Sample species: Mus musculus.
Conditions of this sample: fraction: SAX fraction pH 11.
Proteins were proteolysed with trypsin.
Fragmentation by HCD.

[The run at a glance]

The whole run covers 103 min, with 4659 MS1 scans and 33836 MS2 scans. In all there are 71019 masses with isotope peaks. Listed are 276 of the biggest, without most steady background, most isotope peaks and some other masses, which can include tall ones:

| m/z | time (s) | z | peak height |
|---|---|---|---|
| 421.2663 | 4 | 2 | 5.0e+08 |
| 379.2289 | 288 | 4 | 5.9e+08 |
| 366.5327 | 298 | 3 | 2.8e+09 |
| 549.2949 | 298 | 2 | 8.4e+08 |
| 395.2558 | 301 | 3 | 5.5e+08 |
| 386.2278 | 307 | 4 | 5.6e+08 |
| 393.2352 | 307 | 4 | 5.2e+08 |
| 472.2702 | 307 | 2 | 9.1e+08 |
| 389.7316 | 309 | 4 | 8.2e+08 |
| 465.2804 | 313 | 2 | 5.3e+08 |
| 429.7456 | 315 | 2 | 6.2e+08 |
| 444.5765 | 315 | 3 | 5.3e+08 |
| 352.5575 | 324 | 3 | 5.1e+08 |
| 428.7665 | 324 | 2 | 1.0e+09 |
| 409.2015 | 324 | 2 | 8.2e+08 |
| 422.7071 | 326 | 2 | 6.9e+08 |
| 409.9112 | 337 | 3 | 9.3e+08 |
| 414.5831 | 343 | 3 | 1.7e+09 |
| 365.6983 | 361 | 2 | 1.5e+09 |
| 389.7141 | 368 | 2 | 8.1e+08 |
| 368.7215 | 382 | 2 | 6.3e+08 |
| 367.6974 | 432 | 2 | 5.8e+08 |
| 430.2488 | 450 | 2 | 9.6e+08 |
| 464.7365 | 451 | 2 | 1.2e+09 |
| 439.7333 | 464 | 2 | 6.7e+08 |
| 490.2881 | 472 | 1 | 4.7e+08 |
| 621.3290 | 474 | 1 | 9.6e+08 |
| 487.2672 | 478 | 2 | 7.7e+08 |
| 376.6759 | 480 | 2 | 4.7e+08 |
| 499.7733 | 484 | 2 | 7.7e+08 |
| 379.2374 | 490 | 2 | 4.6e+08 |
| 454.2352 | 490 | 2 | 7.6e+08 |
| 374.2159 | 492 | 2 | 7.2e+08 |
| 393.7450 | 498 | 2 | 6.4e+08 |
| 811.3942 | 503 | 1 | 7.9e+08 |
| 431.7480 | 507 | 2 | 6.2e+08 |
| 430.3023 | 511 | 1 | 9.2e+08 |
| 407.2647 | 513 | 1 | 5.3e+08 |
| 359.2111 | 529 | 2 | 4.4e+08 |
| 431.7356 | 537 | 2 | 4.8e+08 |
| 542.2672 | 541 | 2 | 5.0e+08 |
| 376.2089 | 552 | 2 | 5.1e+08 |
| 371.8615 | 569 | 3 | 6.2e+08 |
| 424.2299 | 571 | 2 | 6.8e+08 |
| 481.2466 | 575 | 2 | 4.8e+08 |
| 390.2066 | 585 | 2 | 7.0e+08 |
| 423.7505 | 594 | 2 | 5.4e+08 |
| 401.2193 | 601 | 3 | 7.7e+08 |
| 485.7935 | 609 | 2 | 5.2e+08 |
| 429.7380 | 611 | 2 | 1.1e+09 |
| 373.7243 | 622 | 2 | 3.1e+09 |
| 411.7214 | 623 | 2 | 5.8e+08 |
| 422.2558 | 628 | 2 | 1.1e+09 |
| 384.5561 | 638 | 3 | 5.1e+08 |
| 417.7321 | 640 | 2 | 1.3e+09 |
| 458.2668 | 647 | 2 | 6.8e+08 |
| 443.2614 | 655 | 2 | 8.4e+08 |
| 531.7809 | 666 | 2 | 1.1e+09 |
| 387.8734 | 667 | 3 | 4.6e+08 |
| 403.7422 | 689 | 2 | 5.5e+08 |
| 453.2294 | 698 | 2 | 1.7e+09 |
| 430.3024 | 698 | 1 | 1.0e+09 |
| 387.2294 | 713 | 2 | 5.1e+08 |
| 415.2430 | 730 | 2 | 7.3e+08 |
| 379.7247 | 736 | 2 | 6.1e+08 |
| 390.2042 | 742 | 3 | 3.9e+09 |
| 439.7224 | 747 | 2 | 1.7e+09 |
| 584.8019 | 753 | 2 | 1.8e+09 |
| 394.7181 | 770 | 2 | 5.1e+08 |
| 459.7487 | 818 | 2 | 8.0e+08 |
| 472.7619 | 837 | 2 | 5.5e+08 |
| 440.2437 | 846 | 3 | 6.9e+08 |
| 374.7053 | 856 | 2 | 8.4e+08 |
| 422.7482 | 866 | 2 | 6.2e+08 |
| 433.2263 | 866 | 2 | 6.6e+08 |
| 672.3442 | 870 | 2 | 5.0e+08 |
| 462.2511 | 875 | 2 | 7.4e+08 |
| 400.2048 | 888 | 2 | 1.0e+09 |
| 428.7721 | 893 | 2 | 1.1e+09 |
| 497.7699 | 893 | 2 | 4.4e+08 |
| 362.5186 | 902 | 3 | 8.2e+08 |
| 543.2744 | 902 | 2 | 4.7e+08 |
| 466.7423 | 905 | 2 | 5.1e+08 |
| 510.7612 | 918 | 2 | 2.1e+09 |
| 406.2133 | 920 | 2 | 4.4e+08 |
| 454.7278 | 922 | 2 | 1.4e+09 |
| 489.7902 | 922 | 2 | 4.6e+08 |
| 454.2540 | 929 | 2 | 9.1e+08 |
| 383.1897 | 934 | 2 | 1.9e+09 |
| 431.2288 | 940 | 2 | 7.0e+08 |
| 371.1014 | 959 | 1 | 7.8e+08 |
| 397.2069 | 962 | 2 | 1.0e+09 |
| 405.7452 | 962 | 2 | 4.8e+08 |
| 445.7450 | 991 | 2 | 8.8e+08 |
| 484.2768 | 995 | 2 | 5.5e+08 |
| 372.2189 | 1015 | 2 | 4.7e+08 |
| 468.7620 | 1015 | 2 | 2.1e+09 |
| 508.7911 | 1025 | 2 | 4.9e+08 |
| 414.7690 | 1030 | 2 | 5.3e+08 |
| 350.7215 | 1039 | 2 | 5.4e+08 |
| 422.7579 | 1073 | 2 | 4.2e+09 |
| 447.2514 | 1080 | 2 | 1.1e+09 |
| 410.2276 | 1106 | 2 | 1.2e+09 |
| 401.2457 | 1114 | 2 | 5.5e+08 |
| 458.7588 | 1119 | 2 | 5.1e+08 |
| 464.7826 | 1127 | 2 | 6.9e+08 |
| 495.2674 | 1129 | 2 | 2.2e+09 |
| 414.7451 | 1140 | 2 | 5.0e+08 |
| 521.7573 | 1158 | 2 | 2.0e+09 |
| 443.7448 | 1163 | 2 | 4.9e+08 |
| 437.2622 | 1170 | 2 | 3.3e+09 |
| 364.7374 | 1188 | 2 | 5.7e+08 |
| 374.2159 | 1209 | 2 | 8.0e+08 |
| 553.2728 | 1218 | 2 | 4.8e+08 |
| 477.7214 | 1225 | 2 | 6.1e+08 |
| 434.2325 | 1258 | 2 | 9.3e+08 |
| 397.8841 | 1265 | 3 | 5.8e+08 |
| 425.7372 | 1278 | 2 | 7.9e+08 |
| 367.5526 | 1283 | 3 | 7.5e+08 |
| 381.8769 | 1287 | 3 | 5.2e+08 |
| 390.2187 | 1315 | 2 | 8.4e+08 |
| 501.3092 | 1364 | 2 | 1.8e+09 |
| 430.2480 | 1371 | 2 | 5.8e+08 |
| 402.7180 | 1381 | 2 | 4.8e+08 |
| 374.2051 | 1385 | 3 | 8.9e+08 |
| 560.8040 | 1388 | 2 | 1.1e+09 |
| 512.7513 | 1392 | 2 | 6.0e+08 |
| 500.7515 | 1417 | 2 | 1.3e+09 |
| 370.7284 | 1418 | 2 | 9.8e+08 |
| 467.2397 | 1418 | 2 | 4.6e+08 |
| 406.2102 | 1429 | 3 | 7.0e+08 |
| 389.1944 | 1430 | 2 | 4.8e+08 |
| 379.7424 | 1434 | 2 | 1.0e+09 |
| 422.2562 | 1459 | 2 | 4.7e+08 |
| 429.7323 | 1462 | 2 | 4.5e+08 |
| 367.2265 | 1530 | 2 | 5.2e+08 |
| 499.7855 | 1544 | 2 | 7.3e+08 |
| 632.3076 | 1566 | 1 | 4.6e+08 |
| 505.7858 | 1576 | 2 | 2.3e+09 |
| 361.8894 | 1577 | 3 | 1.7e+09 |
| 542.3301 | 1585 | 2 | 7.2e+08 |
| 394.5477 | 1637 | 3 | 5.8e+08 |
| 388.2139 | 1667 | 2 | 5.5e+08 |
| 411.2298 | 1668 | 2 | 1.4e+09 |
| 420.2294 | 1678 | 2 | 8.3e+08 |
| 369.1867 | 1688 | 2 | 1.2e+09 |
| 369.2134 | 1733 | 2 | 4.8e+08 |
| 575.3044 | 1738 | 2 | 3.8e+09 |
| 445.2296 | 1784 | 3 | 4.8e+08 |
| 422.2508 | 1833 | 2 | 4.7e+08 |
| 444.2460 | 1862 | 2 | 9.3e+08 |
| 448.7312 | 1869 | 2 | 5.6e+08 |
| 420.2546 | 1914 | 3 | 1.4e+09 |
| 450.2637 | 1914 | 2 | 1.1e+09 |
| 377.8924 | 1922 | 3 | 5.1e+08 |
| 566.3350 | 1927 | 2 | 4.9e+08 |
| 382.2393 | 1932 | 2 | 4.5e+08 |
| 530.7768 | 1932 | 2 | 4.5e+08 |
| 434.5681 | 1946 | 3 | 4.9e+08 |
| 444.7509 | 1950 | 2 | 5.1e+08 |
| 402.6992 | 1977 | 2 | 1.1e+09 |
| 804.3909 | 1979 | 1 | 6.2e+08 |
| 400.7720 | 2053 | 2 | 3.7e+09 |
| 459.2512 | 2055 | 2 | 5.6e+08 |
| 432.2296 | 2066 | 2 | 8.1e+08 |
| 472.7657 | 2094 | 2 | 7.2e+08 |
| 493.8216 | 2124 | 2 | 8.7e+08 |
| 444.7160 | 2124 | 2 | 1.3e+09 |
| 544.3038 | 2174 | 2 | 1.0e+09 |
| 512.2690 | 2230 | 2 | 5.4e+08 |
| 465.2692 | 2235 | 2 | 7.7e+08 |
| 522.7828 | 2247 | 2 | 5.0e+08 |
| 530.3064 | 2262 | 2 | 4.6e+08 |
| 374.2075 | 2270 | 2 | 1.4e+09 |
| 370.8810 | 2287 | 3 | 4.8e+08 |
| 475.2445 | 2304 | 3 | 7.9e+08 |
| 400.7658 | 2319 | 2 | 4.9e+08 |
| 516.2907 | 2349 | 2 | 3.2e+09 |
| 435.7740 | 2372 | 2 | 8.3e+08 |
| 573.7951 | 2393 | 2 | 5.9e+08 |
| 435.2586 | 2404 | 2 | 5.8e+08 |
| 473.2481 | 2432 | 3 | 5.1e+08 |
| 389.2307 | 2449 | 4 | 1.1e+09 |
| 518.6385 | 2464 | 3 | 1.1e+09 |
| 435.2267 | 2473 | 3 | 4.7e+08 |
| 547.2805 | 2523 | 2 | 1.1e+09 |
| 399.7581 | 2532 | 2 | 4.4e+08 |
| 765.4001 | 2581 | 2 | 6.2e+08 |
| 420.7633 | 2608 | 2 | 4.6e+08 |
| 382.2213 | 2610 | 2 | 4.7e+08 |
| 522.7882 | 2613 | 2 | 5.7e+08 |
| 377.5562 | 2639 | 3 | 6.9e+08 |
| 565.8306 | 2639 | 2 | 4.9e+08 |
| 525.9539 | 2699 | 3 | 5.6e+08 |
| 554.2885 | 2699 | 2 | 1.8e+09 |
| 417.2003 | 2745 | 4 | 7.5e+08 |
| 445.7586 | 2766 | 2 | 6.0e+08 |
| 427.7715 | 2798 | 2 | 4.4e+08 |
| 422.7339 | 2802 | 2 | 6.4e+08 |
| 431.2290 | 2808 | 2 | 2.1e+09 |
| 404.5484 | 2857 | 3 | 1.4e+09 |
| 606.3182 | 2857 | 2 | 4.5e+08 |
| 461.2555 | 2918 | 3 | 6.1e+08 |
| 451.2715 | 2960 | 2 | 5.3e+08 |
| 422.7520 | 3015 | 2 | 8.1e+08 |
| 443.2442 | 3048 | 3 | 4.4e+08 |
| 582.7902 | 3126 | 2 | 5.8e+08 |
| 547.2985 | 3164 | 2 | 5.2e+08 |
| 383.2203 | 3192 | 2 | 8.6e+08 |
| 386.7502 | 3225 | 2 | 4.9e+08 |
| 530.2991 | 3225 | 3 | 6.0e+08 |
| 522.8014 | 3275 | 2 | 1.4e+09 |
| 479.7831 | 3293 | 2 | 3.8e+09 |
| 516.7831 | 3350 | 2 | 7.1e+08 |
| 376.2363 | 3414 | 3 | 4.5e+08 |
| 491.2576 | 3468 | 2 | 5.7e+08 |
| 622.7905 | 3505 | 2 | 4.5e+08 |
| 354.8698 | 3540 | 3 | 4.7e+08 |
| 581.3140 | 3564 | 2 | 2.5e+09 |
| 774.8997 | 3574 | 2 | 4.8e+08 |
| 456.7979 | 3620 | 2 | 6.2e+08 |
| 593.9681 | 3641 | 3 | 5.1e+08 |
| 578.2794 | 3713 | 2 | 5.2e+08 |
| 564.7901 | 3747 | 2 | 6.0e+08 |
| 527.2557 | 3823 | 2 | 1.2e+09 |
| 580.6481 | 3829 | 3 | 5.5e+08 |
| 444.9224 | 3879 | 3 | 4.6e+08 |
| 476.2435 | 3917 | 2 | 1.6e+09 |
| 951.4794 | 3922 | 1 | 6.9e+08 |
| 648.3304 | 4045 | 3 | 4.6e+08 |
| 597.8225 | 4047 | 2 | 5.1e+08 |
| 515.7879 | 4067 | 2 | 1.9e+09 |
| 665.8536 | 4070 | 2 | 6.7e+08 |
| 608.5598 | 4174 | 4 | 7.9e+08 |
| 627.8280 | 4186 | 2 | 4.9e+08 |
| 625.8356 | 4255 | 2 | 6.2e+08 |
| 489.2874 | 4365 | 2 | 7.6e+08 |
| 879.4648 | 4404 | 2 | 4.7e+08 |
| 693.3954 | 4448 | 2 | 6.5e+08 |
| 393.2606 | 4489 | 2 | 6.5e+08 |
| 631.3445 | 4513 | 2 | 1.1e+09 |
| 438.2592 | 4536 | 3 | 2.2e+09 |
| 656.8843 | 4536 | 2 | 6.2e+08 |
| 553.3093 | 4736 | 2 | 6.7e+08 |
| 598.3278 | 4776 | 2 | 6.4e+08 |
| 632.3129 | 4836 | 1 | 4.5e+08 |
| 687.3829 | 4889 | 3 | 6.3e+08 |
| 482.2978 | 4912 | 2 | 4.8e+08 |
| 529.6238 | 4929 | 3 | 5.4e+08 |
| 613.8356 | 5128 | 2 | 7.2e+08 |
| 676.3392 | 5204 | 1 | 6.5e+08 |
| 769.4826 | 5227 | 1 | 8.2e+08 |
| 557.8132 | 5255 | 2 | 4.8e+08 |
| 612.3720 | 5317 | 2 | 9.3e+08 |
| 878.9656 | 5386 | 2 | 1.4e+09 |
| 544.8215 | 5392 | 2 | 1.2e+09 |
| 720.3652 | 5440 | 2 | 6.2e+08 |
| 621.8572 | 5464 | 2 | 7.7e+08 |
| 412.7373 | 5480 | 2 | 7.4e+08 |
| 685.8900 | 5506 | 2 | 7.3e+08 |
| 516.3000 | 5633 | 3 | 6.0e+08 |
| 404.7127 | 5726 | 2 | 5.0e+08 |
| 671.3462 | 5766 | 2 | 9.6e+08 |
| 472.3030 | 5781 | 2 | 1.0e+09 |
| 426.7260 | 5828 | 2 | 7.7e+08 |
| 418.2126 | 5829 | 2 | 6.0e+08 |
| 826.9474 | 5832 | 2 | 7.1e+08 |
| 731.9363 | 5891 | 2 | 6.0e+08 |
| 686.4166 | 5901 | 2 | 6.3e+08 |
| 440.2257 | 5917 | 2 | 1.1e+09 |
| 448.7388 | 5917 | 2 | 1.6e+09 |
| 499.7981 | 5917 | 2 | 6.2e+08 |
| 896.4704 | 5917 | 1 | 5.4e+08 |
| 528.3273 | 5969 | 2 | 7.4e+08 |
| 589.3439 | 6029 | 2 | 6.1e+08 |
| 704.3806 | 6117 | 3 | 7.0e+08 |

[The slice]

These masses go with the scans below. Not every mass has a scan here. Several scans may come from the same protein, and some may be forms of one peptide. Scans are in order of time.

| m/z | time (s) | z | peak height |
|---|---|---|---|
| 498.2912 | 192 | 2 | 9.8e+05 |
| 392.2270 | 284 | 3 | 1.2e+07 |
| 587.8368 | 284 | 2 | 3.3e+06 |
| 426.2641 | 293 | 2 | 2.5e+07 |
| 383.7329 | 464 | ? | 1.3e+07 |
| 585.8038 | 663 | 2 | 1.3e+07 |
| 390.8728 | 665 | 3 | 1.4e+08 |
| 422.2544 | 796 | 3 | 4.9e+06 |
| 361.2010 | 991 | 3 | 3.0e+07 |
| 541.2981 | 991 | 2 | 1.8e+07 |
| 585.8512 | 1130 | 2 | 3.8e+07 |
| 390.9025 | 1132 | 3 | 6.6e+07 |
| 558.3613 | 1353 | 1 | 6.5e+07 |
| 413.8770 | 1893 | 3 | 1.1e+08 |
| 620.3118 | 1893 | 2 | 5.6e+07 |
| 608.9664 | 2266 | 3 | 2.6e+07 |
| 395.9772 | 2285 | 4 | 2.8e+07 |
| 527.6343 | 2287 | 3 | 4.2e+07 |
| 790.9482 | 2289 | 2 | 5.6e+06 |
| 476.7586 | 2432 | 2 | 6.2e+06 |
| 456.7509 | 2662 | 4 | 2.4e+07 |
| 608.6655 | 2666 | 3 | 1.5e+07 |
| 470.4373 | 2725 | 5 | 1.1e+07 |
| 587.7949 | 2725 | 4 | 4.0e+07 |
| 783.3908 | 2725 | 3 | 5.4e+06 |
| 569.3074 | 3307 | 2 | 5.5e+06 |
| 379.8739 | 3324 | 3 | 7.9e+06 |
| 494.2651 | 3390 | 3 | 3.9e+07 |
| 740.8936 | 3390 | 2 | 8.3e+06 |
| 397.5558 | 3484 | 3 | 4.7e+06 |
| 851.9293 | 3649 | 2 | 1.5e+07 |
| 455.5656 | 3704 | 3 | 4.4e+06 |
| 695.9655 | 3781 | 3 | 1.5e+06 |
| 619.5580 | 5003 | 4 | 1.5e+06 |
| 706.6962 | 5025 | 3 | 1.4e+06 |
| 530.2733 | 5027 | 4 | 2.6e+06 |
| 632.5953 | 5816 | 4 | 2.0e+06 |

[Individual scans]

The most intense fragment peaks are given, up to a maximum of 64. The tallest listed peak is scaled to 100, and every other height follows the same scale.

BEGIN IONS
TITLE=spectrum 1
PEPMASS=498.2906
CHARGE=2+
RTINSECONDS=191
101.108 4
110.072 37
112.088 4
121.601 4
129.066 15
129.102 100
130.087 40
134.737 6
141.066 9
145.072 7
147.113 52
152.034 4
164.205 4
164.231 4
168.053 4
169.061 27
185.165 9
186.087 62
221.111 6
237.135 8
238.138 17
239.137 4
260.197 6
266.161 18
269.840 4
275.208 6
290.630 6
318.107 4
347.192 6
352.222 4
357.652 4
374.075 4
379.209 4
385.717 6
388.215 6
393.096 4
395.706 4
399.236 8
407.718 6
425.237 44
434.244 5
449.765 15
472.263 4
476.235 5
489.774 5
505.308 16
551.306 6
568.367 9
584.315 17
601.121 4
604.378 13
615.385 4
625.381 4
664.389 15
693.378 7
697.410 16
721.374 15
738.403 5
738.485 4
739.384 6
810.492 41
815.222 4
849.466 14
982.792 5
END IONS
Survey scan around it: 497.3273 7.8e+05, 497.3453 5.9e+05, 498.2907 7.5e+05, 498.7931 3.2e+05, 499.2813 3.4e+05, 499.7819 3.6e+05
Ranked matches:
1. GQLERHKK, near certain
Identified fragments: 129.102 y1-H2O, 186.087 b2, 147.113 y1, 425.237 b7++, 810.492 y6, 130.087 y1-NH3, 110.072 immonium H, 169.061 b2-NH3, 266.161 internal-HK, 584.315 b5, 697.410 y5, 721.374 b6, 849.466 b7, 568.367 y4, 399.236 internal-LER, 693.378 a6, 275.208 y2, 551.306 internal-ERHK, 489.774 parent-NH3++, 101.108 immonium K, 112.088 immonium R-NH3

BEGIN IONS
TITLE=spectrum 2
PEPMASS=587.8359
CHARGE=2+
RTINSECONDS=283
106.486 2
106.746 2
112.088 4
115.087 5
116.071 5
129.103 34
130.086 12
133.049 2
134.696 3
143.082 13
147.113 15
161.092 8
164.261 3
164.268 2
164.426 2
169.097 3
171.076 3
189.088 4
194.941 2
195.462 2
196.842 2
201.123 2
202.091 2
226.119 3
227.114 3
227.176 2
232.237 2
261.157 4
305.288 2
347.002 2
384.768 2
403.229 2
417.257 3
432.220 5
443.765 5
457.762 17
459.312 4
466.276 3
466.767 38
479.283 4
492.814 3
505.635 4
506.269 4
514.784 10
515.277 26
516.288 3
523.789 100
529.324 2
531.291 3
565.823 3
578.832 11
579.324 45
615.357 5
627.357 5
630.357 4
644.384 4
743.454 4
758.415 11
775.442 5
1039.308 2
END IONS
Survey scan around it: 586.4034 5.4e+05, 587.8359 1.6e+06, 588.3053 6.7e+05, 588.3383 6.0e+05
Ranked matches:
1. STSRVVQRNK, near certain
Identified fragments: 579.324 parent-NH3++, 129.103 y1-H2O, 457.762 b8++, 147.113 y1, 130.086 y1-NH3, 578.832 parent-H2O++, 758.415 b7, 514.784 b9++, 161.092 a2, 627.357 y5-NH3, 432.220 b4, 743.454 y6, 630.357 b6, 112.088 immonium R-NH3, 644.384 y5, 261.157 y2, 189.088 b2, 506.269 b9-NH3++, 171.076 b2-H2O, 417.257 y3, 531.291 b5

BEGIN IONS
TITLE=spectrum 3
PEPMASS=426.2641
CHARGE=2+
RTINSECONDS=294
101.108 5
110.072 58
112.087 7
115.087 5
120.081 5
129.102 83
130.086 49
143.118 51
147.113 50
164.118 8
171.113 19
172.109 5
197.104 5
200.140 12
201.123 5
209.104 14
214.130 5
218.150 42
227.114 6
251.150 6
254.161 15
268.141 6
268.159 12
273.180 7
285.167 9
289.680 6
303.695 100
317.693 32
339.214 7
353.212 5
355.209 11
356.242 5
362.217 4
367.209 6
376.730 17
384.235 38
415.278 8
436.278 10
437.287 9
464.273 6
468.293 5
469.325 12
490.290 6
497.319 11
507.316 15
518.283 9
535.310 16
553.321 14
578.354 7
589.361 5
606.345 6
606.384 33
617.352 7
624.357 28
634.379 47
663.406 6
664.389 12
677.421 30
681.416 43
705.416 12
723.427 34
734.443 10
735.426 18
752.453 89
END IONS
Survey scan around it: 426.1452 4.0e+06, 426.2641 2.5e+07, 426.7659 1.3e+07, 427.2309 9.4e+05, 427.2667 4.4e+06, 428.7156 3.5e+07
Ranked matches:
1. VAGRIHAK, near certain
Identified fragments: 752.453 y7, 129.102 y1-H2O, 110.072 immonium H, 143.118 a2, 147.113 y1, 130.086 y1-NH3, 634.379 b6, 681.416 y6, 218.150 y2, 384.235 b4, 606.384 a6, 317.693 b6++, 677.421 a7, 171.113 b2, 735.426 y7-NH3, 376.730 y7++, 209.104 internal-HA, 469.325 a5, 664.389 y6-NH3, 705.416 b7, 200.140 a3, 355.209 y3, 497.319 b5, 285.167 internal-AGR, 112.087 immonium R-NH3, 617.352 b6-NH3, 464.273 internal-GRIH, 251.150 internal-IH, 367.209 b4-NH3, 201.123 y2-NH3, 353.212 b7++, 101.108 immonium K, 356.242 a4, 214.130 internal-GR, 468.293 y4

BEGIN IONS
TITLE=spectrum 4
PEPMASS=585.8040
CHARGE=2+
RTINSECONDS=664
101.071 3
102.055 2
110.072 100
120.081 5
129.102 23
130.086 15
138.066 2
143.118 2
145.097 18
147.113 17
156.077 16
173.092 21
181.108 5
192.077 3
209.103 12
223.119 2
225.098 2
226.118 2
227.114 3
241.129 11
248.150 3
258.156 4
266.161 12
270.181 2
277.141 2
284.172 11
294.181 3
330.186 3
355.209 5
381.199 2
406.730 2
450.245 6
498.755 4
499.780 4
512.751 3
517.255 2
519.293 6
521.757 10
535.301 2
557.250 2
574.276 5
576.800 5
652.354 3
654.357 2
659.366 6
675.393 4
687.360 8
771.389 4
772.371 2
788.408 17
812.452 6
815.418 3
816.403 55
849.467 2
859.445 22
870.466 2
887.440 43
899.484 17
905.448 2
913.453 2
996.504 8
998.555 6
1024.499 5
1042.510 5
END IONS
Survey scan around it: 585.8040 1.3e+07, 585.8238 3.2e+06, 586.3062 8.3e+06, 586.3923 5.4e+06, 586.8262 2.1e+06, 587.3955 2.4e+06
Ranked matches:
1. TRMQGLEAHK, near certain
Identified fragments: 110.072 immonium H, 816.403 b7, 887.440 b8, 129.102 y1-H2O, 859.445 a8, 788.408 a7, 147.113 y1, 130.086 y1-NH3, 266.161 y2-H2O, 209.103 internal-AH, 284.172 y2, 241.129 b2-NH3, 687.360 b6, 996.504 a9, 659.366 a6, 181.108 internal-AH-CO, 576.800 parent-H2O++, 574.276 b5, 1024.499 b9, 355.209 y3, 258.156 b2, 101.071 immonium Q, 512.751 b9++, 102.055 immonium E, 517.255 b4, 913.453 y8, 654.357 y6, 557.250 b5-NH3

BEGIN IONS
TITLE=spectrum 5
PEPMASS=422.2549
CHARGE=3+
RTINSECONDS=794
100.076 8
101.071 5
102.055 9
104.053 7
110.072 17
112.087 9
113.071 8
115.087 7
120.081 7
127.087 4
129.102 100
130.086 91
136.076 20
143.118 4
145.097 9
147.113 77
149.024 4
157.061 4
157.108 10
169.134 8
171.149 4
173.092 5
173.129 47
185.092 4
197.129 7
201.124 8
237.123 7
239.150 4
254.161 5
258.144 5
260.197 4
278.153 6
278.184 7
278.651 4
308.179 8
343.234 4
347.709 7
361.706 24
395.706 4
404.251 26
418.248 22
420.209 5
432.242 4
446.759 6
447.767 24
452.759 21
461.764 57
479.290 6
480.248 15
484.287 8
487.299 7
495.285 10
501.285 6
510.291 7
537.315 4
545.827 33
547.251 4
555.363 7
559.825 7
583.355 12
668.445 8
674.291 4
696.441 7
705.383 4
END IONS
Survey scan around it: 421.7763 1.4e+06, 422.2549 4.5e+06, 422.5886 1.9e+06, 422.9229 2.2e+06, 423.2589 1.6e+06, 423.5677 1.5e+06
Ranked matches:
1. RPPRSQLSPVK, near certain
Identified fragments: 129.102 y1-H2O, 130.086 y1-NH3, 147.113 y1, 461.764 b8++, 173.129 internal-LS-CO, 545.827 y10-H2O++, 361.706 b6++, 418.248 b7++, 452.759 b8-H2O++, 112.087 immonium R-NH3, 169.134 internal-PV-CO, 201.124 internal-LS, 197.129 internal-PV, 510.291 b9++, 559.825 b10++, 501.285 b9-H2O++, 254.161 b2, 101.071 immonium Q, 343.234 y3, 705.383 b6-NH3, 185.092 internal-SP

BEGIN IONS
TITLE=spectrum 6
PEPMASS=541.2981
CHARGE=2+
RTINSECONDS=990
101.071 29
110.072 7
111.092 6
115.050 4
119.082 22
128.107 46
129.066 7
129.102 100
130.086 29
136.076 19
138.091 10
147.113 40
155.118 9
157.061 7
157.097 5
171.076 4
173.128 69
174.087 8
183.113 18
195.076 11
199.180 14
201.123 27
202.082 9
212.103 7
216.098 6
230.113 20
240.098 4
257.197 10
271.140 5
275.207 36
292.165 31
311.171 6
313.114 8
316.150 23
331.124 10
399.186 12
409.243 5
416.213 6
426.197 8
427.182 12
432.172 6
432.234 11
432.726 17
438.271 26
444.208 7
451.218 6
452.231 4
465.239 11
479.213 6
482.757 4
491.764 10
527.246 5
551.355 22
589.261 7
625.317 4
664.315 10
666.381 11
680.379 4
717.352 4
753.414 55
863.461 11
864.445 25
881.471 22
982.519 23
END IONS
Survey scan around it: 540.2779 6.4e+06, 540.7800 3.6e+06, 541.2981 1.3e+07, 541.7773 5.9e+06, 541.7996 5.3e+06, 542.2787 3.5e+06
Ranked matches:
1. VTQSDLYKK, near certain
Identified fragments: 129.102 y1-H2O, 173.128 a2, 753.414 y6, 147.113 y1, 275.207 y2, 292.165 internal-YK, 101.071 immonium Q, 130.086 y1-NH3, 201.123 b2, 438.271 y3, 864.445 y7-NH3, 316.150 internal-SDL, 982.519 y8, 551.355 y4, 881.471 y7, 230.113 internal-TQ, 136.076 immonium Y, 183.113 b2-H2O, 432.726 y7-NH3++, 399.186 b4-NH3, 666.381 y5, 432.234 y7-H2O++, 863.461 y7-H2O, 331.124 internal-QSD, 491.764 y8++, 257.197 y2-H2O, 313.114 internal-QSD-H2O, 444.208 internal-QSDL, 212.103 internal-TQ-H2O, 432.172 internal-TQSD, 479.213 internal-SDLY, 416.213 b4, 216.098 internal-QS, 311.171 b3-H2O, 482.757 y8-H2O++

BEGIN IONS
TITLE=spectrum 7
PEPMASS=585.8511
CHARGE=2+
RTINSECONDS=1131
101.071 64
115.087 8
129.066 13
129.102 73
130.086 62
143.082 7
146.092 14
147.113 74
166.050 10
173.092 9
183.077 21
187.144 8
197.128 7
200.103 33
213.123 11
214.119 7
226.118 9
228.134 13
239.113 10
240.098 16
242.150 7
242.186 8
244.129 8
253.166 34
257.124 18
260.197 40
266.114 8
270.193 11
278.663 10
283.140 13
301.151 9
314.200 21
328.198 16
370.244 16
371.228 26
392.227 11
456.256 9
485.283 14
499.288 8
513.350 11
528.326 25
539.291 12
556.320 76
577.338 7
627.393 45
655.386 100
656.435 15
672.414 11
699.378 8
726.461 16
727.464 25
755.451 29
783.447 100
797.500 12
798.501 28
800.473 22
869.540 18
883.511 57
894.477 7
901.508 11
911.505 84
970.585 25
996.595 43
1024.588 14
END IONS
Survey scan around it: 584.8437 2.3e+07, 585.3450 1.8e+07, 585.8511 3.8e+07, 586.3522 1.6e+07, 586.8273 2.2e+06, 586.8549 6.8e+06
Ranked matches:
1. IRSQAVQQLK, near certain
Identified fragments: 655.386 b6, 783.447 b7, 911.505 b8, 556.320 b5, 147.113 y1, 129.102 y1-H2O, 101.071 immonium Q, 130.086 y1-NH3, 883.511 a8, 627.393 a6, 996.595 a9, 260.197 y2, 253.166 b2-NH3, 200.103 internal-QA, 755.451 a7, 371.228 y3-NH3, 528.326 a5, 257.124 internal-QQ, 328.198 b6++, 370.244 y3-H2O, 485.283 b4, 1024.588 b9, 228.134 internal-VQ, 539.291 b5-NH3, 392.227 b7++, 270.193 b2, 901.508 y8, 278.663 b5++, 456.256 b8++, 499.288 y4-NH3, 242.186 y2-H2O, 577.338 parent-NH3++, 242.150 internal-QL, 894.477 b8-NH3

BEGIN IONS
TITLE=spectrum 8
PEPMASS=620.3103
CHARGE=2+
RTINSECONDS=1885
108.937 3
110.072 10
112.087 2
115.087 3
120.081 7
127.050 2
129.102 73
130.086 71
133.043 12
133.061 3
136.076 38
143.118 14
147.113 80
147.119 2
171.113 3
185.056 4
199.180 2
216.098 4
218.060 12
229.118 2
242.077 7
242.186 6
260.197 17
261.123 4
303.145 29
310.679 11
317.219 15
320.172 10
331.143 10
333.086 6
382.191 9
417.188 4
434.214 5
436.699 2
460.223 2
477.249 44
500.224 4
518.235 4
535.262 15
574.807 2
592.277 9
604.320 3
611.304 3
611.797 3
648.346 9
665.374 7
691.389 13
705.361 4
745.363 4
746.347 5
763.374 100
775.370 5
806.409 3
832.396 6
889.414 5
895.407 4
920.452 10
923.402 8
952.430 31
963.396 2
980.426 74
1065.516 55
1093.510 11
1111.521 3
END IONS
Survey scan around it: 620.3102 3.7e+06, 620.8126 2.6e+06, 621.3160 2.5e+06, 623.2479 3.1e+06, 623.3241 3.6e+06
Ranked matches:
1. YRNTLDC(cam)GLK, near certain
Identified fragments: 763.374 b6, 147.113 y1, 980.426 b8, 129.102 y1-H2O, 130.086 y1-NH3, 1065.516 a9, 477.249 y4, 136.076 immonium Y, 952.430 a8, 303.145 b2-NH3, 260.197 y2, 317.219 y3, 535.262 b4, 143.118 internal-GL-CO, 133.043 immonium C(cam), 218.060 internal-C(cam)G, 1093.510 b9, 320.172 b2, 920.452 y8, 331.143 internal-C(cam)GL, 592.277 y5, 648.346 b5, 382.191 b6++, 923.402 b7, 242.186 y2-H2O, 333.086 internal-DC(cam)G, 746.347 b6-NH3, 434.214 b3, 705.361 y6, 216.098 internal-NT, 417.188 b3-NH3, 745.363 b6-H2O, 895.407 a7, 518.235 b4-NH3, 806.409 y7, 611.304 parent-H2O++, 171.113 internal-GL, 611.797 parent-NH3++, 229.118 internal-LD, 963.396 b8-NH3, 460.223 y4-NH3, 112.087 immonium R-NH3

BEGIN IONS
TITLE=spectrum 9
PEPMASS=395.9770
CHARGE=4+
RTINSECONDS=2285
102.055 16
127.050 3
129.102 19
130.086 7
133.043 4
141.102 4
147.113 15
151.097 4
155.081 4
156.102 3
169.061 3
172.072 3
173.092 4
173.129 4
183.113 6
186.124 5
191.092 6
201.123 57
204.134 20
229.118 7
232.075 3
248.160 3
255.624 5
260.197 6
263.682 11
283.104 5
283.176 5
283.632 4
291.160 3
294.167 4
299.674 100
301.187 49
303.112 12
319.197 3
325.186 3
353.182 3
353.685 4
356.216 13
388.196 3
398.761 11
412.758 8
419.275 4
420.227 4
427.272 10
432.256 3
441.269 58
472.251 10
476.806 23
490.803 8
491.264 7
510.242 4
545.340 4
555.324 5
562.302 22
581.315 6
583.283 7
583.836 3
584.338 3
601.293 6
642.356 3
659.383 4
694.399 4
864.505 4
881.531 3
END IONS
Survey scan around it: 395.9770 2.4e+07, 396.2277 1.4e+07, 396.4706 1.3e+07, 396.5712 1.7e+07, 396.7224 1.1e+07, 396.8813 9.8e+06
Ranked matches:
1. LRRGDIIGVEGNPGK, near certain
Identified fragments: 299.674 b5++, 441.269 b8++, 201.123 internal-DI-CO, 301.187 y3, 204.134 y2, 129.102 y1-H2O, 102.055 immonium E, 147.113 y1, 356.216 b6++, 472.251 y5, 412.758 b7++, 490.803 b9++, 130.086 y1-NH3, 229.118 internal-DI, 583.283 y6-H2O, 601.293 y6, 581.315 b5-NH3, 186.124 y2-H2O, 555.324 b10++, 283.176 y3-H2O, 694.399 b6-NH3, 151.097 y3++, 864.505 b8-NH3, 155.081 internal-PG, 881.531 b8, 172.072 internal-GN, 291.160 b5-NH3++, 584.338 b11++ isotope, 583.836 b11++

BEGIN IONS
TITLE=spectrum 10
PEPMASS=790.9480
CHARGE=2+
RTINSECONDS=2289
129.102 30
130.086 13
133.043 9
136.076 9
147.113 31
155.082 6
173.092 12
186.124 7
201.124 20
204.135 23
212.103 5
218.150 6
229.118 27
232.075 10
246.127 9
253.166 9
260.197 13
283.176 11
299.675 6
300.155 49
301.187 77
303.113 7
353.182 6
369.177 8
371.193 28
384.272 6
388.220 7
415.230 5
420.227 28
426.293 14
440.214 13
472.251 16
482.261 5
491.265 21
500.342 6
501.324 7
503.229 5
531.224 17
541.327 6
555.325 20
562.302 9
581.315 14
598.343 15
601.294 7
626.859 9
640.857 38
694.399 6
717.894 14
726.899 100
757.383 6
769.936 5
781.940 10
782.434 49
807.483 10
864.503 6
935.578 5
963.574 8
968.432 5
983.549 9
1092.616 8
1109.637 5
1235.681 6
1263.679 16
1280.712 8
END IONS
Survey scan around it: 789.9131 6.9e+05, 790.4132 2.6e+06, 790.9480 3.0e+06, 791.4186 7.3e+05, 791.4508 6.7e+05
Same neutral mass as scan 9, at another charge and at about the same time. Recurring here: that scan's b10++, y1, y2, y3, y5 and y6.
Ranked matches:
1. LRRGDIIGVEGNPGK, near certain
Identified fragments: 301.187 y3, 782.434 parent-NH3++, 640.857 b12++, 147.113 y1, 129.102 y1-H2O, 229.118 internal-DI, 204.135 y2, 201.124 internal-DI-CO, 555.325 b10++, 472.251 y5, 1263.679 b12-NH3, 598.343 b5, 426.293 b3, 581.315 b5-NH3, 717.894 b14++, 130.086 y1-NH3, 283.176 y3-H2O, 781.940 parent-H2O++, 807.483 b7-NH3, 983.549 y10, 253.166 b2-NH3, 1280.712 b12, 963.574 b9-NH3, 1092.616 b10-NH3, 601.294 y6, 186.124 y2-H2O, 757.383 y8, 155.082 internal-PG, 694.399 b6-NH3, 864.503 b8-NH3, 415.230 y4, 1109.637 b10, 212.103 internal-NP

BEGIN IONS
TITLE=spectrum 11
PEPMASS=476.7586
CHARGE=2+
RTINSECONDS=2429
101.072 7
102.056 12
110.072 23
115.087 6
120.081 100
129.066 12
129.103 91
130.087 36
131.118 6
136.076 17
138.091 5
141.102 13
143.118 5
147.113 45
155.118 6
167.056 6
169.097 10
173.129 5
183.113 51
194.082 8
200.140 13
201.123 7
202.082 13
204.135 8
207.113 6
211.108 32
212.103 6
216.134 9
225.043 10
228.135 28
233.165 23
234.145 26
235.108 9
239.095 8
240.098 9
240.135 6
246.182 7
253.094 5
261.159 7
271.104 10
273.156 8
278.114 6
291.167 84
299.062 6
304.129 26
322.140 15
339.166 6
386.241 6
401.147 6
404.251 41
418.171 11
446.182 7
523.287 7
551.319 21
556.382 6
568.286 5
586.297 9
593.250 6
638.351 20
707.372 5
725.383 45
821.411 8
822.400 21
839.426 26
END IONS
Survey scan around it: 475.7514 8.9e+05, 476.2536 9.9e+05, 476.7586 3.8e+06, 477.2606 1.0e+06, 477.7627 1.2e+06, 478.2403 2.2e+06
Ranked matches:
1. LNSSFIGSK, near certain
Identified fragments: 120.081 immonium F, 129.103 y1-H2O, 291.167 y3, 725.383 y7, 147.113 y1, 404.251 y4, 130.087 y1-NH3, 211.108 b2-NH3, 228.135 b2, 304.129 internal-SSF-H2O, 839.426 y8, 234.145 y2, 233.165 internal-FI-CO, 551.319 y5, 822.400 y8-NH3, 638.351 y6, 322.140 internal-SSF, 202.082 internal-NS, 200.140 a2, 216.134 y2-H2O, 235.108 internal-SF, 821.411 y8-H2O, 273.156 y3-H2O, 261.159 internal-FI, 207.113 internal-SF-CO, 386.241 y4-H2O, 707.372 y7-H2O

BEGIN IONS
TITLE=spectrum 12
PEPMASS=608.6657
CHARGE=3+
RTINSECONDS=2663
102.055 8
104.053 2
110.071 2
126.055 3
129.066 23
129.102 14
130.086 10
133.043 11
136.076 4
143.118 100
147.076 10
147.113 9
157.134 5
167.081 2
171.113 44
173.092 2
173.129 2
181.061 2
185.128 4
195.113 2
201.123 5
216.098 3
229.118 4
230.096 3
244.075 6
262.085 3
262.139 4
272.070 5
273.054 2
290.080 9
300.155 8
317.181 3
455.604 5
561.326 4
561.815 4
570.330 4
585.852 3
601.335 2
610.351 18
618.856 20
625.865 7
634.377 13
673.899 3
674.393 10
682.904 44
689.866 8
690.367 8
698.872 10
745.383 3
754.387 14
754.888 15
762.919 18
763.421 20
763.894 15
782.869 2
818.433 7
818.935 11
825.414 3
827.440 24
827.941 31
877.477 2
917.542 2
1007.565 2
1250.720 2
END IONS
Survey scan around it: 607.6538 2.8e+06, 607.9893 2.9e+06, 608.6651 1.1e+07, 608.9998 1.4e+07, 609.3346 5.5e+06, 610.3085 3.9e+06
Ranked matches:
1. AVEC(cam)PPPRTTARLLDK, near certain
Identified fragments: 143.118 a2, 682.904 y12++, 171.113 b2, 827.941 y14++ isotope, 827.440 y14++, 763.421 y13++ isotope, 762.919 y13++, 129.102 y1-H2O, 634.377 y11++, 818.935 y14-NH3++, 133.043 immonium C(cam), 674.393 y12-NH3++, 130.086 y1-NH3, 290.080 internal-EC(cam), 147.113 y1, 102.055 immonium E, 300.155 b3, 625.865 y11-NH3++, 818.433 y14-H2O++, 272.070 internal-EC(cam)-H2O, 201.123 internal-VE-CO, 229.118 internal-VE, 262.139 y2, 585.852 y10++, 262.085 internal-EC(cam)-CO, 673.899 y12-H2O++, 173.092 internal-TA, 195.113 internal-PP, 917.542 y8, 1250.720 y11-NH3

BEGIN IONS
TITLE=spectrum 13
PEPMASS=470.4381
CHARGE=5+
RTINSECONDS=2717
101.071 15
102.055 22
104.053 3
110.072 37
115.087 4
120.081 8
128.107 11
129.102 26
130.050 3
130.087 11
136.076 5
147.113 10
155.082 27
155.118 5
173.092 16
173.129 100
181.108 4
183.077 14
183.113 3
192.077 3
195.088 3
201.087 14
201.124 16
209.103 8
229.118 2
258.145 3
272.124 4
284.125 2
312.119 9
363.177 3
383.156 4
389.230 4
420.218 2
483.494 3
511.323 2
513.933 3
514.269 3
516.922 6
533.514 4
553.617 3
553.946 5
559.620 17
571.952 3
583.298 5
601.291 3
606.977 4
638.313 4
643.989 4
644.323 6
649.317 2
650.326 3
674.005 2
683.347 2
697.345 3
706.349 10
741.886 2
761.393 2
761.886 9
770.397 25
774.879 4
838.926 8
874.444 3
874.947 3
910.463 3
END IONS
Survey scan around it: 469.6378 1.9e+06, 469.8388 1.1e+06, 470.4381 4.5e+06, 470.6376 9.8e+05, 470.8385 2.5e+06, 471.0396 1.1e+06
Ranked matches:
1. TVEAEAAHGTVTRHYRMYQK, very likely
Identified fragments: 173.129 a2, 110.072 immonium H, 129.102 y1-H2O, 770.397 y12++, 102.055 immonium E, 559.620 y13+++, 173.092 internal-EA-CO, 201.124 b2, 101.071 immonium Q, 183.077 internal-EA-H2O, 201.087 internal-EA, 130.087 y1-NH3, 147.113 y1, 761.886 y12-NH3++, 209.103 internal-AH, 838.926 y13++, 136.076 immonium Y, 583.298 y14+++, 181.108 internal-AH-CO, 272.124 internal-AEA, 606.977 y15+++, 874.947 y14++ isotope, 195.088 internal-HG, 514.269 y12+++ isotope, 104.053 immonium M, 874.444 y14++, 513.933 y12+++, 258.145 y2-NH3, 183.113 b2-H2O, 741.886 y11++, 229.118 internal-VE, 761.393 y12-H2O++

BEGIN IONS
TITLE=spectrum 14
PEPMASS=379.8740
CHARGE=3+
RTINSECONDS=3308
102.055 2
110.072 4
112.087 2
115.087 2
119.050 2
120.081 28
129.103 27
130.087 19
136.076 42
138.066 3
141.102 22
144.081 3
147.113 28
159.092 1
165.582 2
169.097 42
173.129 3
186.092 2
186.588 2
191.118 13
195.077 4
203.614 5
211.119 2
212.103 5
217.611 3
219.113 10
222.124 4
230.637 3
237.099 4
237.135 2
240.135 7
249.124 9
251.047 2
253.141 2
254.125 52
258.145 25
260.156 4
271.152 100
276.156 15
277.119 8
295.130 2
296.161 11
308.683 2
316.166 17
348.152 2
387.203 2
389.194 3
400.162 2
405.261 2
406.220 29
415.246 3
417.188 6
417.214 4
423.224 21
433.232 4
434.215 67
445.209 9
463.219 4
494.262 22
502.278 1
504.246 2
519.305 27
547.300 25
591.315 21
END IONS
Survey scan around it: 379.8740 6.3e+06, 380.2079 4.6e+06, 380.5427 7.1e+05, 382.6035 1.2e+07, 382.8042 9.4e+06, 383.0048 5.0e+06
Ranked matches:
1. NRYLPAFEK, near certain
Identified fragments: 271.152 b2, 434.215 b3, 254.125 b2-NH3, 169.097 internal-PA, 136.076 immonium Y, 406.220 a3, 120.081 immonium F, 147.113 y1, 129.103 y1-H2O, 519.305 a4, 547.300 b4, 258.145 y2-H2O, 494.262 y4, 141.102 internal-PA-CO, 423.224 y3, 591.315 y5, 130.087 y1-NH3, 316.166 internal-PAF, 276.156 y2, 191.118 internal-AF-CO, 296.161 y5++, 219.113 internal-AF, 249.124 internal-FE-CO, 445.209 internal-PAFE, 277.119 internal-FE, 417.188 b3-NH3, 217.611 b3++, 102.055 immonium E, 112.087 immonium R-NH3, 253.141 b2-H2O

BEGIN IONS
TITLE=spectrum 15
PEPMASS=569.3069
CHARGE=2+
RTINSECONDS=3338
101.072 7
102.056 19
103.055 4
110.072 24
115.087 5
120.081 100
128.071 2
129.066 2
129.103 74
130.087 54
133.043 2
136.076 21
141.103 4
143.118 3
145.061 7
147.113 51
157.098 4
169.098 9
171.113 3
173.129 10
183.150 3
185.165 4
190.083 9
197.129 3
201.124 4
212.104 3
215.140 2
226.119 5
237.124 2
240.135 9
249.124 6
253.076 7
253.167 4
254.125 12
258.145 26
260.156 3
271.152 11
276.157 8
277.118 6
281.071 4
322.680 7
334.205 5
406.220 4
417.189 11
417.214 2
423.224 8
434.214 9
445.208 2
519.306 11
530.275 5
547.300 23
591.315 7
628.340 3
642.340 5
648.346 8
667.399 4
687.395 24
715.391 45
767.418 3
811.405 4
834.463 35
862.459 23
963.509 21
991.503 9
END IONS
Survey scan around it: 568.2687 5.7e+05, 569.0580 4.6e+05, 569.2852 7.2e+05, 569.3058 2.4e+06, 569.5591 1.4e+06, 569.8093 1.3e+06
Same neutral mass as scan 14, in a different charge state and at about the same time. Recurring here: scan 14's b2, b3, b4, y1, y2, y3 and y5.
Ranked matches:
1. NRYLPAFEK, near certain
Identified fragments: 120.081 immonium F, 129.103 y1-H2O, 130.087 y1-NH3, 147.113 y1, 715.391 b6, 834.463 a7, 258.145 y2-H2O, 687.395 a6, 862.459 b7, 547.300 b4, 136.076 immonium Y, 963.509 a8, 102.056 immonium E, 254.125 b2-NH3, 271.152 b2, 417.189 b3-NH3, 519.306 a4, 991.503 b8, 434.214 b3, 169.098 internal-PA, 276.157 y2, 423.224 y3, 322.680 b5++, 591.315 y5, 249.124 internal-FE-CO, 277.118 internal-FE, 530.275 b4-NH3, 141.103 internal-PA-CO, 406.220 a3, 445.208 internal-PAFE

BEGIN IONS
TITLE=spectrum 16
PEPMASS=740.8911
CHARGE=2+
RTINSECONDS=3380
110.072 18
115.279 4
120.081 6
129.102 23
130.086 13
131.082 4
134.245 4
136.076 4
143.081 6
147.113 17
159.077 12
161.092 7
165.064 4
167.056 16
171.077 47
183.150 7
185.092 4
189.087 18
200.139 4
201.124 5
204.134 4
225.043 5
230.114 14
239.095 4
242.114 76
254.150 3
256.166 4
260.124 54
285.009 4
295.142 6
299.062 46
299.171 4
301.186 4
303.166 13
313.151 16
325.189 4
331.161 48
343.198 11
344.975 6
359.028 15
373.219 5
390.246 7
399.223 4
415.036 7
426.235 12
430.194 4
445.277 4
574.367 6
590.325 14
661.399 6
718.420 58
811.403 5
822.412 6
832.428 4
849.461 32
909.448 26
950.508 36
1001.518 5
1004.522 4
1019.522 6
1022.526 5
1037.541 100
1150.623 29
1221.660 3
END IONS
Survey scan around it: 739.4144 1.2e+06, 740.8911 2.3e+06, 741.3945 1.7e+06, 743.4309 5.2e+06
Ranked matches:
1. TSAALSTMGSAISRK, near certain
Identified fragments: 1037.541 y10, 242.114 b3-H2O, 718.420 y7, 260.124 b3, 331.161 b4, 171.077 b2-H2O, 950.508 y9, 849.461 y8, 1150.623 y11, 129.102 y1-H2O, 189.087 b2, 147.113 y1, 313.151 b4-H2O, 230.114 internal-SAA, 303.166 a4, 130.086 y1-NH3, 426.235 b5-H2O, 159.077 internal-SA, 343.198 internal-SAAL, 161.092 a2, 390.246 y3, 661.399 y6, 143.081 internal-AA, 574.367 y5, 1019.522 y10-H2O, 373.219 y3-NH3, 201.124 internal-LS, 131.082 internal-SA-CO, 256.166 internal-AAL, 832.428 y8-NH3, 1221.660 y12

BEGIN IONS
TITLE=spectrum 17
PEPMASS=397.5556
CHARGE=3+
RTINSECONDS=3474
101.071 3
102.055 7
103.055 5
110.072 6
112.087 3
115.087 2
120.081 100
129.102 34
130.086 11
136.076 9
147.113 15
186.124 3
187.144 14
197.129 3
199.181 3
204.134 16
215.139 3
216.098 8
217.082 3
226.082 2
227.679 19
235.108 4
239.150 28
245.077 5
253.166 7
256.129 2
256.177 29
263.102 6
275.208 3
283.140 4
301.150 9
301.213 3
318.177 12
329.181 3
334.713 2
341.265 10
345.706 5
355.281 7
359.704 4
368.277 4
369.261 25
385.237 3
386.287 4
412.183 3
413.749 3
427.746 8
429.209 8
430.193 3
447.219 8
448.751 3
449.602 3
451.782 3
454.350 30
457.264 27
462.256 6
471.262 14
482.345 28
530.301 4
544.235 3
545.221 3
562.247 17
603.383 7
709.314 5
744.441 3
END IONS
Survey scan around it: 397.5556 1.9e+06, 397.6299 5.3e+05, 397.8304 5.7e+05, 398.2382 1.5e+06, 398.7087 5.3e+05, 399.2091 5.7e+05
Ranked matches:
1. VRLIFDENGK, near certain
Identified fragments: 120.081 b2-NH3++, 129.102 y1-H2O, 454.350 a4, 256.177 b2, 239.150 b2-NH3, 482.345 b4, 369.261 b3, 562.247 y5, 204.134 y2, 147.113 y1, 318.177 y3, 130.086 y1-NH3, 341.265 a3, 301.150 y3-NH3, 429.209 y4-H2O, 447.219 y4, 102.055 immonium E, 263.102 internal-FD, 709.314 y6, 245.077 internal-DE, 235.108 internal-FD-CO, 112.087 immonium R-NH3, 430.193 y4-NH3, 744.441 b6, 186.124 y2-H2O, 217.082 internal-DE-CO, 545.221 y5-NH3, 544.235 y5-H2O

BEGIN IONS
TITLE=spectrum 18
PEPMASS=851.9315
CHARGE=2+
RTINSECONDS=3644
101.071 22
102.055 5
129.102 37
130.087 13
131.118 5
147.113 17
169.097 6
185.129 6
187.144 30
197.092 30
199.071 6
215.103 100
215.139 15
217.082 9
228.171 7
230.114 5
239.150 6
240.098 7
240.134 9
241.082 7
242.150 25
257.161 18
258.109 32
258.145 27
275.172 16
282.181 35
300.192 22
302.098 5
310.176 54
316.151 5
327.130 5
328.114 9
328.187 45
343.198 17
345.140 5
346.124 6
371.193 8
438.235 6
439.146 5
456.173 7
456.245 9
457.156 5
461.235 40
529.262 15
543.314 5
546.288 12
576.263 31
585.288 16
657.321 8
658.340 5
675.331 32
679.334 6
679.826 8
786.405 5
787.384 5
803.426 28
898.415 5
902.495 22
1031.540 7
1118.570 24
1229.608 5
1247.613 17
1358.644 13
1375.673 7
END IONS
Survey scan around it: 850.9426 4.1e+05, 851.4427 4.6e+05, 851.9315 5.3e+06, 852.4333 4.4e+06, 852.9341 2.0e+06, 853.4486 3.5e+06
Ranked matches:
1. (ac)-ATLQESEVKVDGEQK, near certain
Identified fragments: 215.103 b2, 310.176 b3-H2O, 328.187 b3, 461.235 y4, 129.102 y1-H2O, 675.331 y6, 258.109 internal-QE, 576.263 y5, 197.092 b2-H2O, 187.144 internal-TL-CO, 803.426 y7, 258.145 y2-NH3, 242.150 internal-LQ, 1118.570 y10, 300.192 a3, 101.071 immonium Q, 902.495 y8, 257.161 y2-H2O, 343.198 internal-TLQ, 147.113 y1, 1247.613 y11, 275.172 y2, 585.288 b5, 215.139 internal-TL, 130.087 y1-NH3, 1358.644 y12-NH3, 217.082 internal-ES, 328.114 internal-ESE-H2O, 456.245 b4, 657.321 y6-H2O, 371.193 internal-LQE, 679.826 y12-NH3++, 1375.673 y12, 228.171 internal-VK, 1031.540 y9, 240.098 internal-QE-H2O, 346.124 internal-ESE, 438.235 b4-H2O, 679.334 y12-H2O++, 199.071 internal-ES-H2O, 316.151 internal-SEV, 1229.608 y11-H2O, 327.130 internal-QES-H2O, 230.114 internal-QE-CO, 302.098 internal-DGE, 345.140 internal-QES, 102.055 immonium E, 786.405 y7-NH3

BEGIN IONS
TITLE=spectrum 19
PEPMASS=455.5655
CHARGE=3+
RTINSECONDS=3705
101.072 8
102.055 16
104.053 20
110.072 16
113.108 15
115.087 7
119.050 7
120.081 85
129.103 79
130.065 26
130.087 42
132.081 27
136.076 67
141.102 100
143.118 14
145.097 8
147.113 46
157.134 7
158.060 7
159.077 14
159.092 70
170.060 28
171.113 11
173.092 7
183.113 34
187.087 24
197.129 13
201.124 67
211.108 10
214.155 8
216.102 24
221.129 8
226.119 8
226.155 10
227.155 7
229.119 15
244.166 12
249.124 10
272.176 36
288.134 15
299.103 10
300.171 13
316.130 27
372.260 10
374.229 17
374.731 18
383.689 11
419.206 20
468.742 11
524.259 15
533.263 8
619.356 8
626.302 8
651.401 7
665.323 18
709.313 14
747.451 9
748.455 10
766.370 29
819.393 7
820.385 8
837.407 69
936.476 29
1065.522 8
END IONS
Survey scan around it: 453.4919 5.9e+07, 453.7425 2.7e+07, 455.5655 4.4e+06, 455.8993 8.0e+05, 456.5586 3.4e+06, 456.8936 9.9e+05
Ranked matches:
1. LWEVATARC(cam)MK, near certain
Identified fragments: 129.103 y1-H2O, 159.092 immonium W, 837.407 y7, 147.113 y1, 130.087 y1-NH3, 272.176 a2, 766.370 y6, 936.476 y8, 104.053 immonium M, 419.206 y7++, 665.323 y5, 102.055 immonium E, 524.259 y9-H2O++, 300.171 b2, 383.689 y6++, 468.742 y8++, 1065.522 y9, 820.385 y7-NH3, 533.263 y9++, 626.302 y10++, 819.393 y7-H2O

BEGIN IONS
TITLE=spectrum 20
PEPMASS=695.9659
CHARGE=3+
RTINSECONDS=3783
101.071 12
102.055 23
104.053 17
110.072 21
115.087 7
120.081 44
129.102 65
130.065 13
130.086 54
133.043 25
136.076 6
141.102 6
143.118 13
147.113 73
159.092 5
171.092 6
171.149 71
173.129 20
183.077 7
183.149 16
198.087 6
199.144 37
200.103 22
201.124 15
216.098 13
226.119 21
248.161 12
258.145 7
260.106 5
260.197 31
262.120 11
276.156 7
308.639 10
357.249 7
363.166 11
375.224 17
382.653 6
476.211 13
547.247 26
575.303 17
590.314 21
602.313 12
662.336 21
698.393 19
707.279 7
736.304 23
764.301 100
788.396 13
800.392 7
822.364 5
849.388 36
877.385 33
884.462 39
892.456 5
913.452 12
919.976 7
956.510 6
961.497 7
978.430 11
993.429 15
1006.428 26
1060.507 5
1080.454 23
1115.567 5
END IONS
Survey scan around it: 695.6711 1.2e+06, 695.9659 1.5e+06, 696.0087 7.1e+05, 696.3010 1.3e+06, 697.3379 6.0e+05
Ranked matches:
1. RMGMAC(cam)GLESGNC(cam)SAEDLK, near certain
Identified fragments: 764.301 b7, 147.113 y1, 129.102 y1-H2O, 130.086 y1-NH3, 849.388 a8, 877.385 b8, 260.197 y2, 547.247 b5, 1006.428 b9, 133.043 immonium C(cam), 1080.454 y10, 102.055 immonium E, 736.304 a7, 662.336 y6, 375.224 y3, 575.303 y5, 104.053 immonium M, 993.429 y9, 476.211 b4, 978.430 a9, 707.279 b6, 382.653 b7++, 822.364 y7, 260.106 internal-GMA

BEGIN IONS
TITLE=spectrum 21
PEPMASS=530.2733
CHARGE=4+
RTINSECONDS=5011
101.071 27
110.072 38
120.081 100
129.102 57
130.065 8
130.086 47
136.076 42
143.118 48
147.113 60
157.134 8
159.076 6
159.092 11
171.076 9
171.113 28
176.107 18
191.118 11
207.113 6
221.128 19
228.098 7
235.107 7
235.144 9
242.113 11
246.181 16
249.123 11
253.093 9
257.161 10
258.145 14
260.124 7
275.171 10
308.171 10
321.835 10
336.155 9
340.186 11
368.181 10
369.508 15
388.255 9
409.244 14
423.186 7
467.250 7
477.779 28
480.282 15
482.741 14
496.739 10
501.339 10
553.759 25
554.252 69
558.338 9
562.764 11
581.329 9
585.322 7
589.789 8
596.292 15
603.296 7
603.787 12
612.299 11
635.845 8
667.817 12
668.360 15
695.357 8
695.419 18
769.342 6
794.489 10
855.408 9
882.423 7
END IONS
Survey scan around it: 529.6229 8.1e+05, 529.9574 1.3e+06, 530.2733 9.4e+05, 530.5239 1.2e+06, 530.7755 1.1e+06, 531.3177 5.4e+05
Ranked matches:
1. QNLSRSWHDVQVSTAYVK, very likely
Identified fragments: 554.252 b9-NH3++, 147.113 y1, 129.102 y1-H2O, 130.086 y1-NH3, 136.076 immonium Y, 110.072 immonium H, 101.071 a1, 553.759 b9-H2O++, 246.181 y2, 668.360 y6, 480.282 y4, 409.244 y3, 667.817 b11-NH3++, 603.787 b10-NH3++, 612.299 b10++, 242.113 internal-STA-H2O, 562.764 b9++, 159.092 immonium W, 496.739 b8-NH3++, 581.329 y5, 336.155 internal-TAY, 253.093 internal-HD, 603.296 b10-H2O++, 260.124 internal-STA, 235.107 internal-AY, 423.186 internal-STAY, 207.113 internal-AY-CO
Probable second peptide in the scan: VAFTGSTEVGHLIQK [z=3] - 171.113 b2, 275.171 y2, 388.255 y3, 501.339 y4, 695.419 y6, 794.489 y7

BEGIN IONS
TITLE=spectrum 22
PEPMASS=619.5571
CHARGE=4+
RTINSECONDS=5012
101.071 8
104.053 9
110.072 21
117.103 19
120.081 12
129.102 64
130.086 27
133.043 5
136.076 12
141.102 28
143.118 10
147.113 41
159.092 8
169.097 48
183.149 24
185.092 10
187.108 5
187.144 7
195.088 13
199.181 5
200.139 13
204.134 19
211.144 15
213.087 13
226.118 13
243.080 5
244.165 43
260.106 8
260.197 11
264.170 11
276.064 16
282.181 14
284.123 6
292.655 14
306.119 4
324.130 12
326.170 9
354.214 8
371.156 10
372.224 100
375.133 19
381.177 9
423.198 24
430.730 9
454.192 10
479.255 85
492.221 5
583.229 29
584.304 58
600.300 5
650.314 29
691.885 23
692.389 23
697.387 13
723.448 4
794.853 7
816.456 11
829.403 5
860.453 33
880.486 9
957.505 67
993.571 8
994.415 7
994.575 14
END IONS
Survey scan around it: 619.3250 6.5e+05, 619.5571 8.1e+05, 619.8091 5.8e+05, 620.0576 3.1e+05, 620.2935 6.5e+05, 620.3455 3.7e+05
Ranked matches: not identified

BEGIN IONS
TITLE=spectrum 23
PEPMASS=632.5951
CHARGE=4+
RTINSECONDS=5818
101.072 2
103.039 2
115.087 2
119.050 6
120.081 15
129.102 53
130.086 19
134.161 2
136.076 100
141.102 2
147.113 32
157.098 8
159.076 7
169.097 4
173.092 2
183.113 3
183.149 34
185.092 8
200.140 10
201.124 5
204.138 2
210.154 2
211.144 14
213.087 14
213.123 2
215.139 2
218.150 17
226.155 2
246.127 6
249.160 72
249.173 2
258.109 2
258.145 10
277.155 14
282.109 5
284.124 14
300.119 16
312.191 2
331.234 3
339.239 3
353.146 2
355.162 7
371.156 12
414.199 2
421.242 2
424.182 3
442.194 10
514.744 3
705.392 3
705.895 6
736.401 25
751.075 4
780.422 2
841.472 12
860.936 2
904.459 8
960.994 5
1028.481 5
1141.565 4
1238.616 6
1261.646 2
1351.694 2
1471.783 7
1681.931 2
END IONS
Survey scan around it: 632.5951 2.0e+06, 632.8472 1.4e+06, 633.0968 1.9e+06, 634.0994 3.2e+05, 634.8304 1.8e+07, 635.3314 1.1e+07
Ranked matches:
1. YISPDAAKPIPITEAMRNDIIAK, very likely
Identified fragments: 136.076 immonium Y, 249.160 a2, 129.102 y1-H2O, 183.149 internal-PI-CO, 147.113 y1, 736.401 y13++, 130.086 y1-NH3, 218.150 y2, 300.119 internal-SPD, 284.124 internal-PDA, 277.155 b2, 211.144 internal-PI, 213.087 internal-PD, 371.156 internal-SPDA, 841.472 y15++, 200.140 y2-H2O, 185.092 internal-SP, 157.098 internal-SP-CO, 1471.783 y13, 355.162 internal-PDAA, 201.124 y2-NH3, 282.109 internal-SPD-H2O, 751.075 y21+++, 331.234 y3, 339.239 internal-KPI, 215.139 internal-IT, 226.155 internal-KP, 1681.931 y15, 1261.646 y11, 258.109 internal-DAA, 312.191 internal-PIT

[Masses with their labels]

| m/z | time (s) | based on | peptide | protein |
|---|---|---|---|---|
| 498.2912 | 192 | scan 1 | GQLERHKK | Mtif2 |
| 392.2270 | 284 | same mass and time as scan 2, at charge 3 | STSRVVQRNK | Exoc4 |
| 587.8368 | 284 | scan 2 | STSRVVQRNK | Exoc4 |
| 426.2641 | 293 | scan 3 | VAGRIHAK | Kars1 |
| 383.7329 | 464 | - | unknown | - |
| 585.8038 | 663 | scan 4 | TRMQGLEAHK | Slc25a1 |
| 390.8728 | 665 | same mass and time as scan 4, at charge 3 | TRMQGLEAHK | Slc25a1 |
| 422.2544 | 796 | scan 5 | RPPRSQLSPVK | Mtif2 |
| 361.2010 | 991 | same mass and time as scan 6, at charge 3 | VTQSDLYKK | Tpd52l2 |
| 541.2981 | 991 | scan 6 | VTQSDLYKK | Tpd52l2 |
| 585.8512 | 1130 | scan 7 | IRSQAVQQLK | Kars1 |
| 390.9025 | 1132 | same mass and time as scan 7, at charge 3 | IRSQAVQQLK | Kars1 |
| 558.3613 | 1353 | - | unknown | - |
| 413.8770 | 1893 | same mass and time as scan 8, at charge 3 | YRNTLDC(cam)GLK | Slc25a1 |
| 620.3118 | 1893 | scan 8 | YRNTLDC(cam)GLK | Slc25a1 |
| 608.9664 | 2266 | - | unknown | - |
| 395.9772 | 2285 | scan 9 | LRRGDIIGVEGNPGK | Kars1 |
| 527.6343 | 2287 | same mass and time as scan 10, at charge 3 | LRRGDIIGVEGNPGK | Kars1 |
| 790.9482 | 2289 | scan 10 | LRRGDIIGVEGNPGK | Kars1 |
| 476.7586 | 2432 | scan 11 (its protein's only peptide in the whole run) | LNSSFIGSK | Lipt1 (rests on one peptide) |
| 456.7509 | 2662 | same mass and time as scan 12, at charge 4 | AVEC(cam)PPPRTTARLLDK | Kars1 |
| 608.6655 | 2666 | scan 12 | AVEC(cam)PPPRTTARLLDK | Kars1 |
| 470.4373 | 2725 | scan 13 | TVEAEAAHGTVTRHYRMYQK | Idh1 |
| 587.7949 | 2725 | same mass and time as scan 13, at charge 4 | TVEAEAAHGTVTRHYRMYQK | Idh1 |
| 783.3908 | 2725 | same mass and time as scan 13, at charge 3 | TVEAEAAHGTVTRHYRMYQK | Idh1 |
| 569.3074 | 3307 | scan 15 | NRYLPAFEK | Gsta1 (or a close relative) |
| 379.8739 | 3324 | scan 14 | NRYLPAFEK | Gsta1 (or a close relative) |
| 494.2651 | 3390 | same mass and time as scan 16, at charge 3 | TSAALSTMGSAISRK | Tpd52l2 |
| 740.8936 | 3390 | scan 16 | TSAALSTMGSAISRK | Tpd52l2 |
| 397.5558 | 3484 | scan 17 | VRLIFDENGK | Mtif2 |
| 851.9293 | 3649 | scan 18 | (ac)-ATLQESEVKVDGEQK | Kars1 |
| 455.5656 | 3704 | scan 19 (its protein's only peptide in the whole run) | LWEVATARC(cam)MK | Bop1 (rests on one peptide) |
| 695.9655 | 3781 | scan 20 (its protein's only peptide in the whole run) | RMGMAC(cam)GLESGNC(cam)SAEDLK | Tfdp1 (rests on one peptide) |
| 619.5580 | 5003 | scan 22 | unknown | - |
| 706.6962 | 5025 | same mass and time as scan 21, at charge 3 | QNLSRSWHDVQVSTAYVK | Tpd52l2 |
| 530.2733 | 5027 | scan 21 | QNLSRSWHDVQVSTAYVK | Tpd52l2 |
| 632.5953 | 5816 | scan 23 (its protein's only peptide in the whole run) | YISPDAAKPIPITEAMRNDIIAK | Akap10 (rests on one peptide) |

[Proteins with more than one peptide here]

- Scans 1, 5 and 17: 3 peptides of Translation initiation factor IF-2, mitochondrial (Mtif2, Q91YJ5). These scans cover residues 76-86, 396-405 and 651-658 of its 727 residues.
- Scans 3, 7, 9, 10, 12 and 18: 5 peptides of Lysine--tRNA ligase (Kars1, Q99MN1). These scans cover residues 2-16, 77-86, 126-133, 174-188 and 429-444 of its 595 residues.
- Scans 4 and 8: 2 peptides of Tricarboxylate transport protein, mitochondrial (Slc25a1, Q8JZU2). These scans cover residues 246-265 of its 311 residues.
- Scans 6, 16 and 21: 3 peptides of Tumor protein D54 (Tpd52l2, Q9CYZ2). These scans cover residues 91-108, 120-128 and 140-154 of its 220 residues.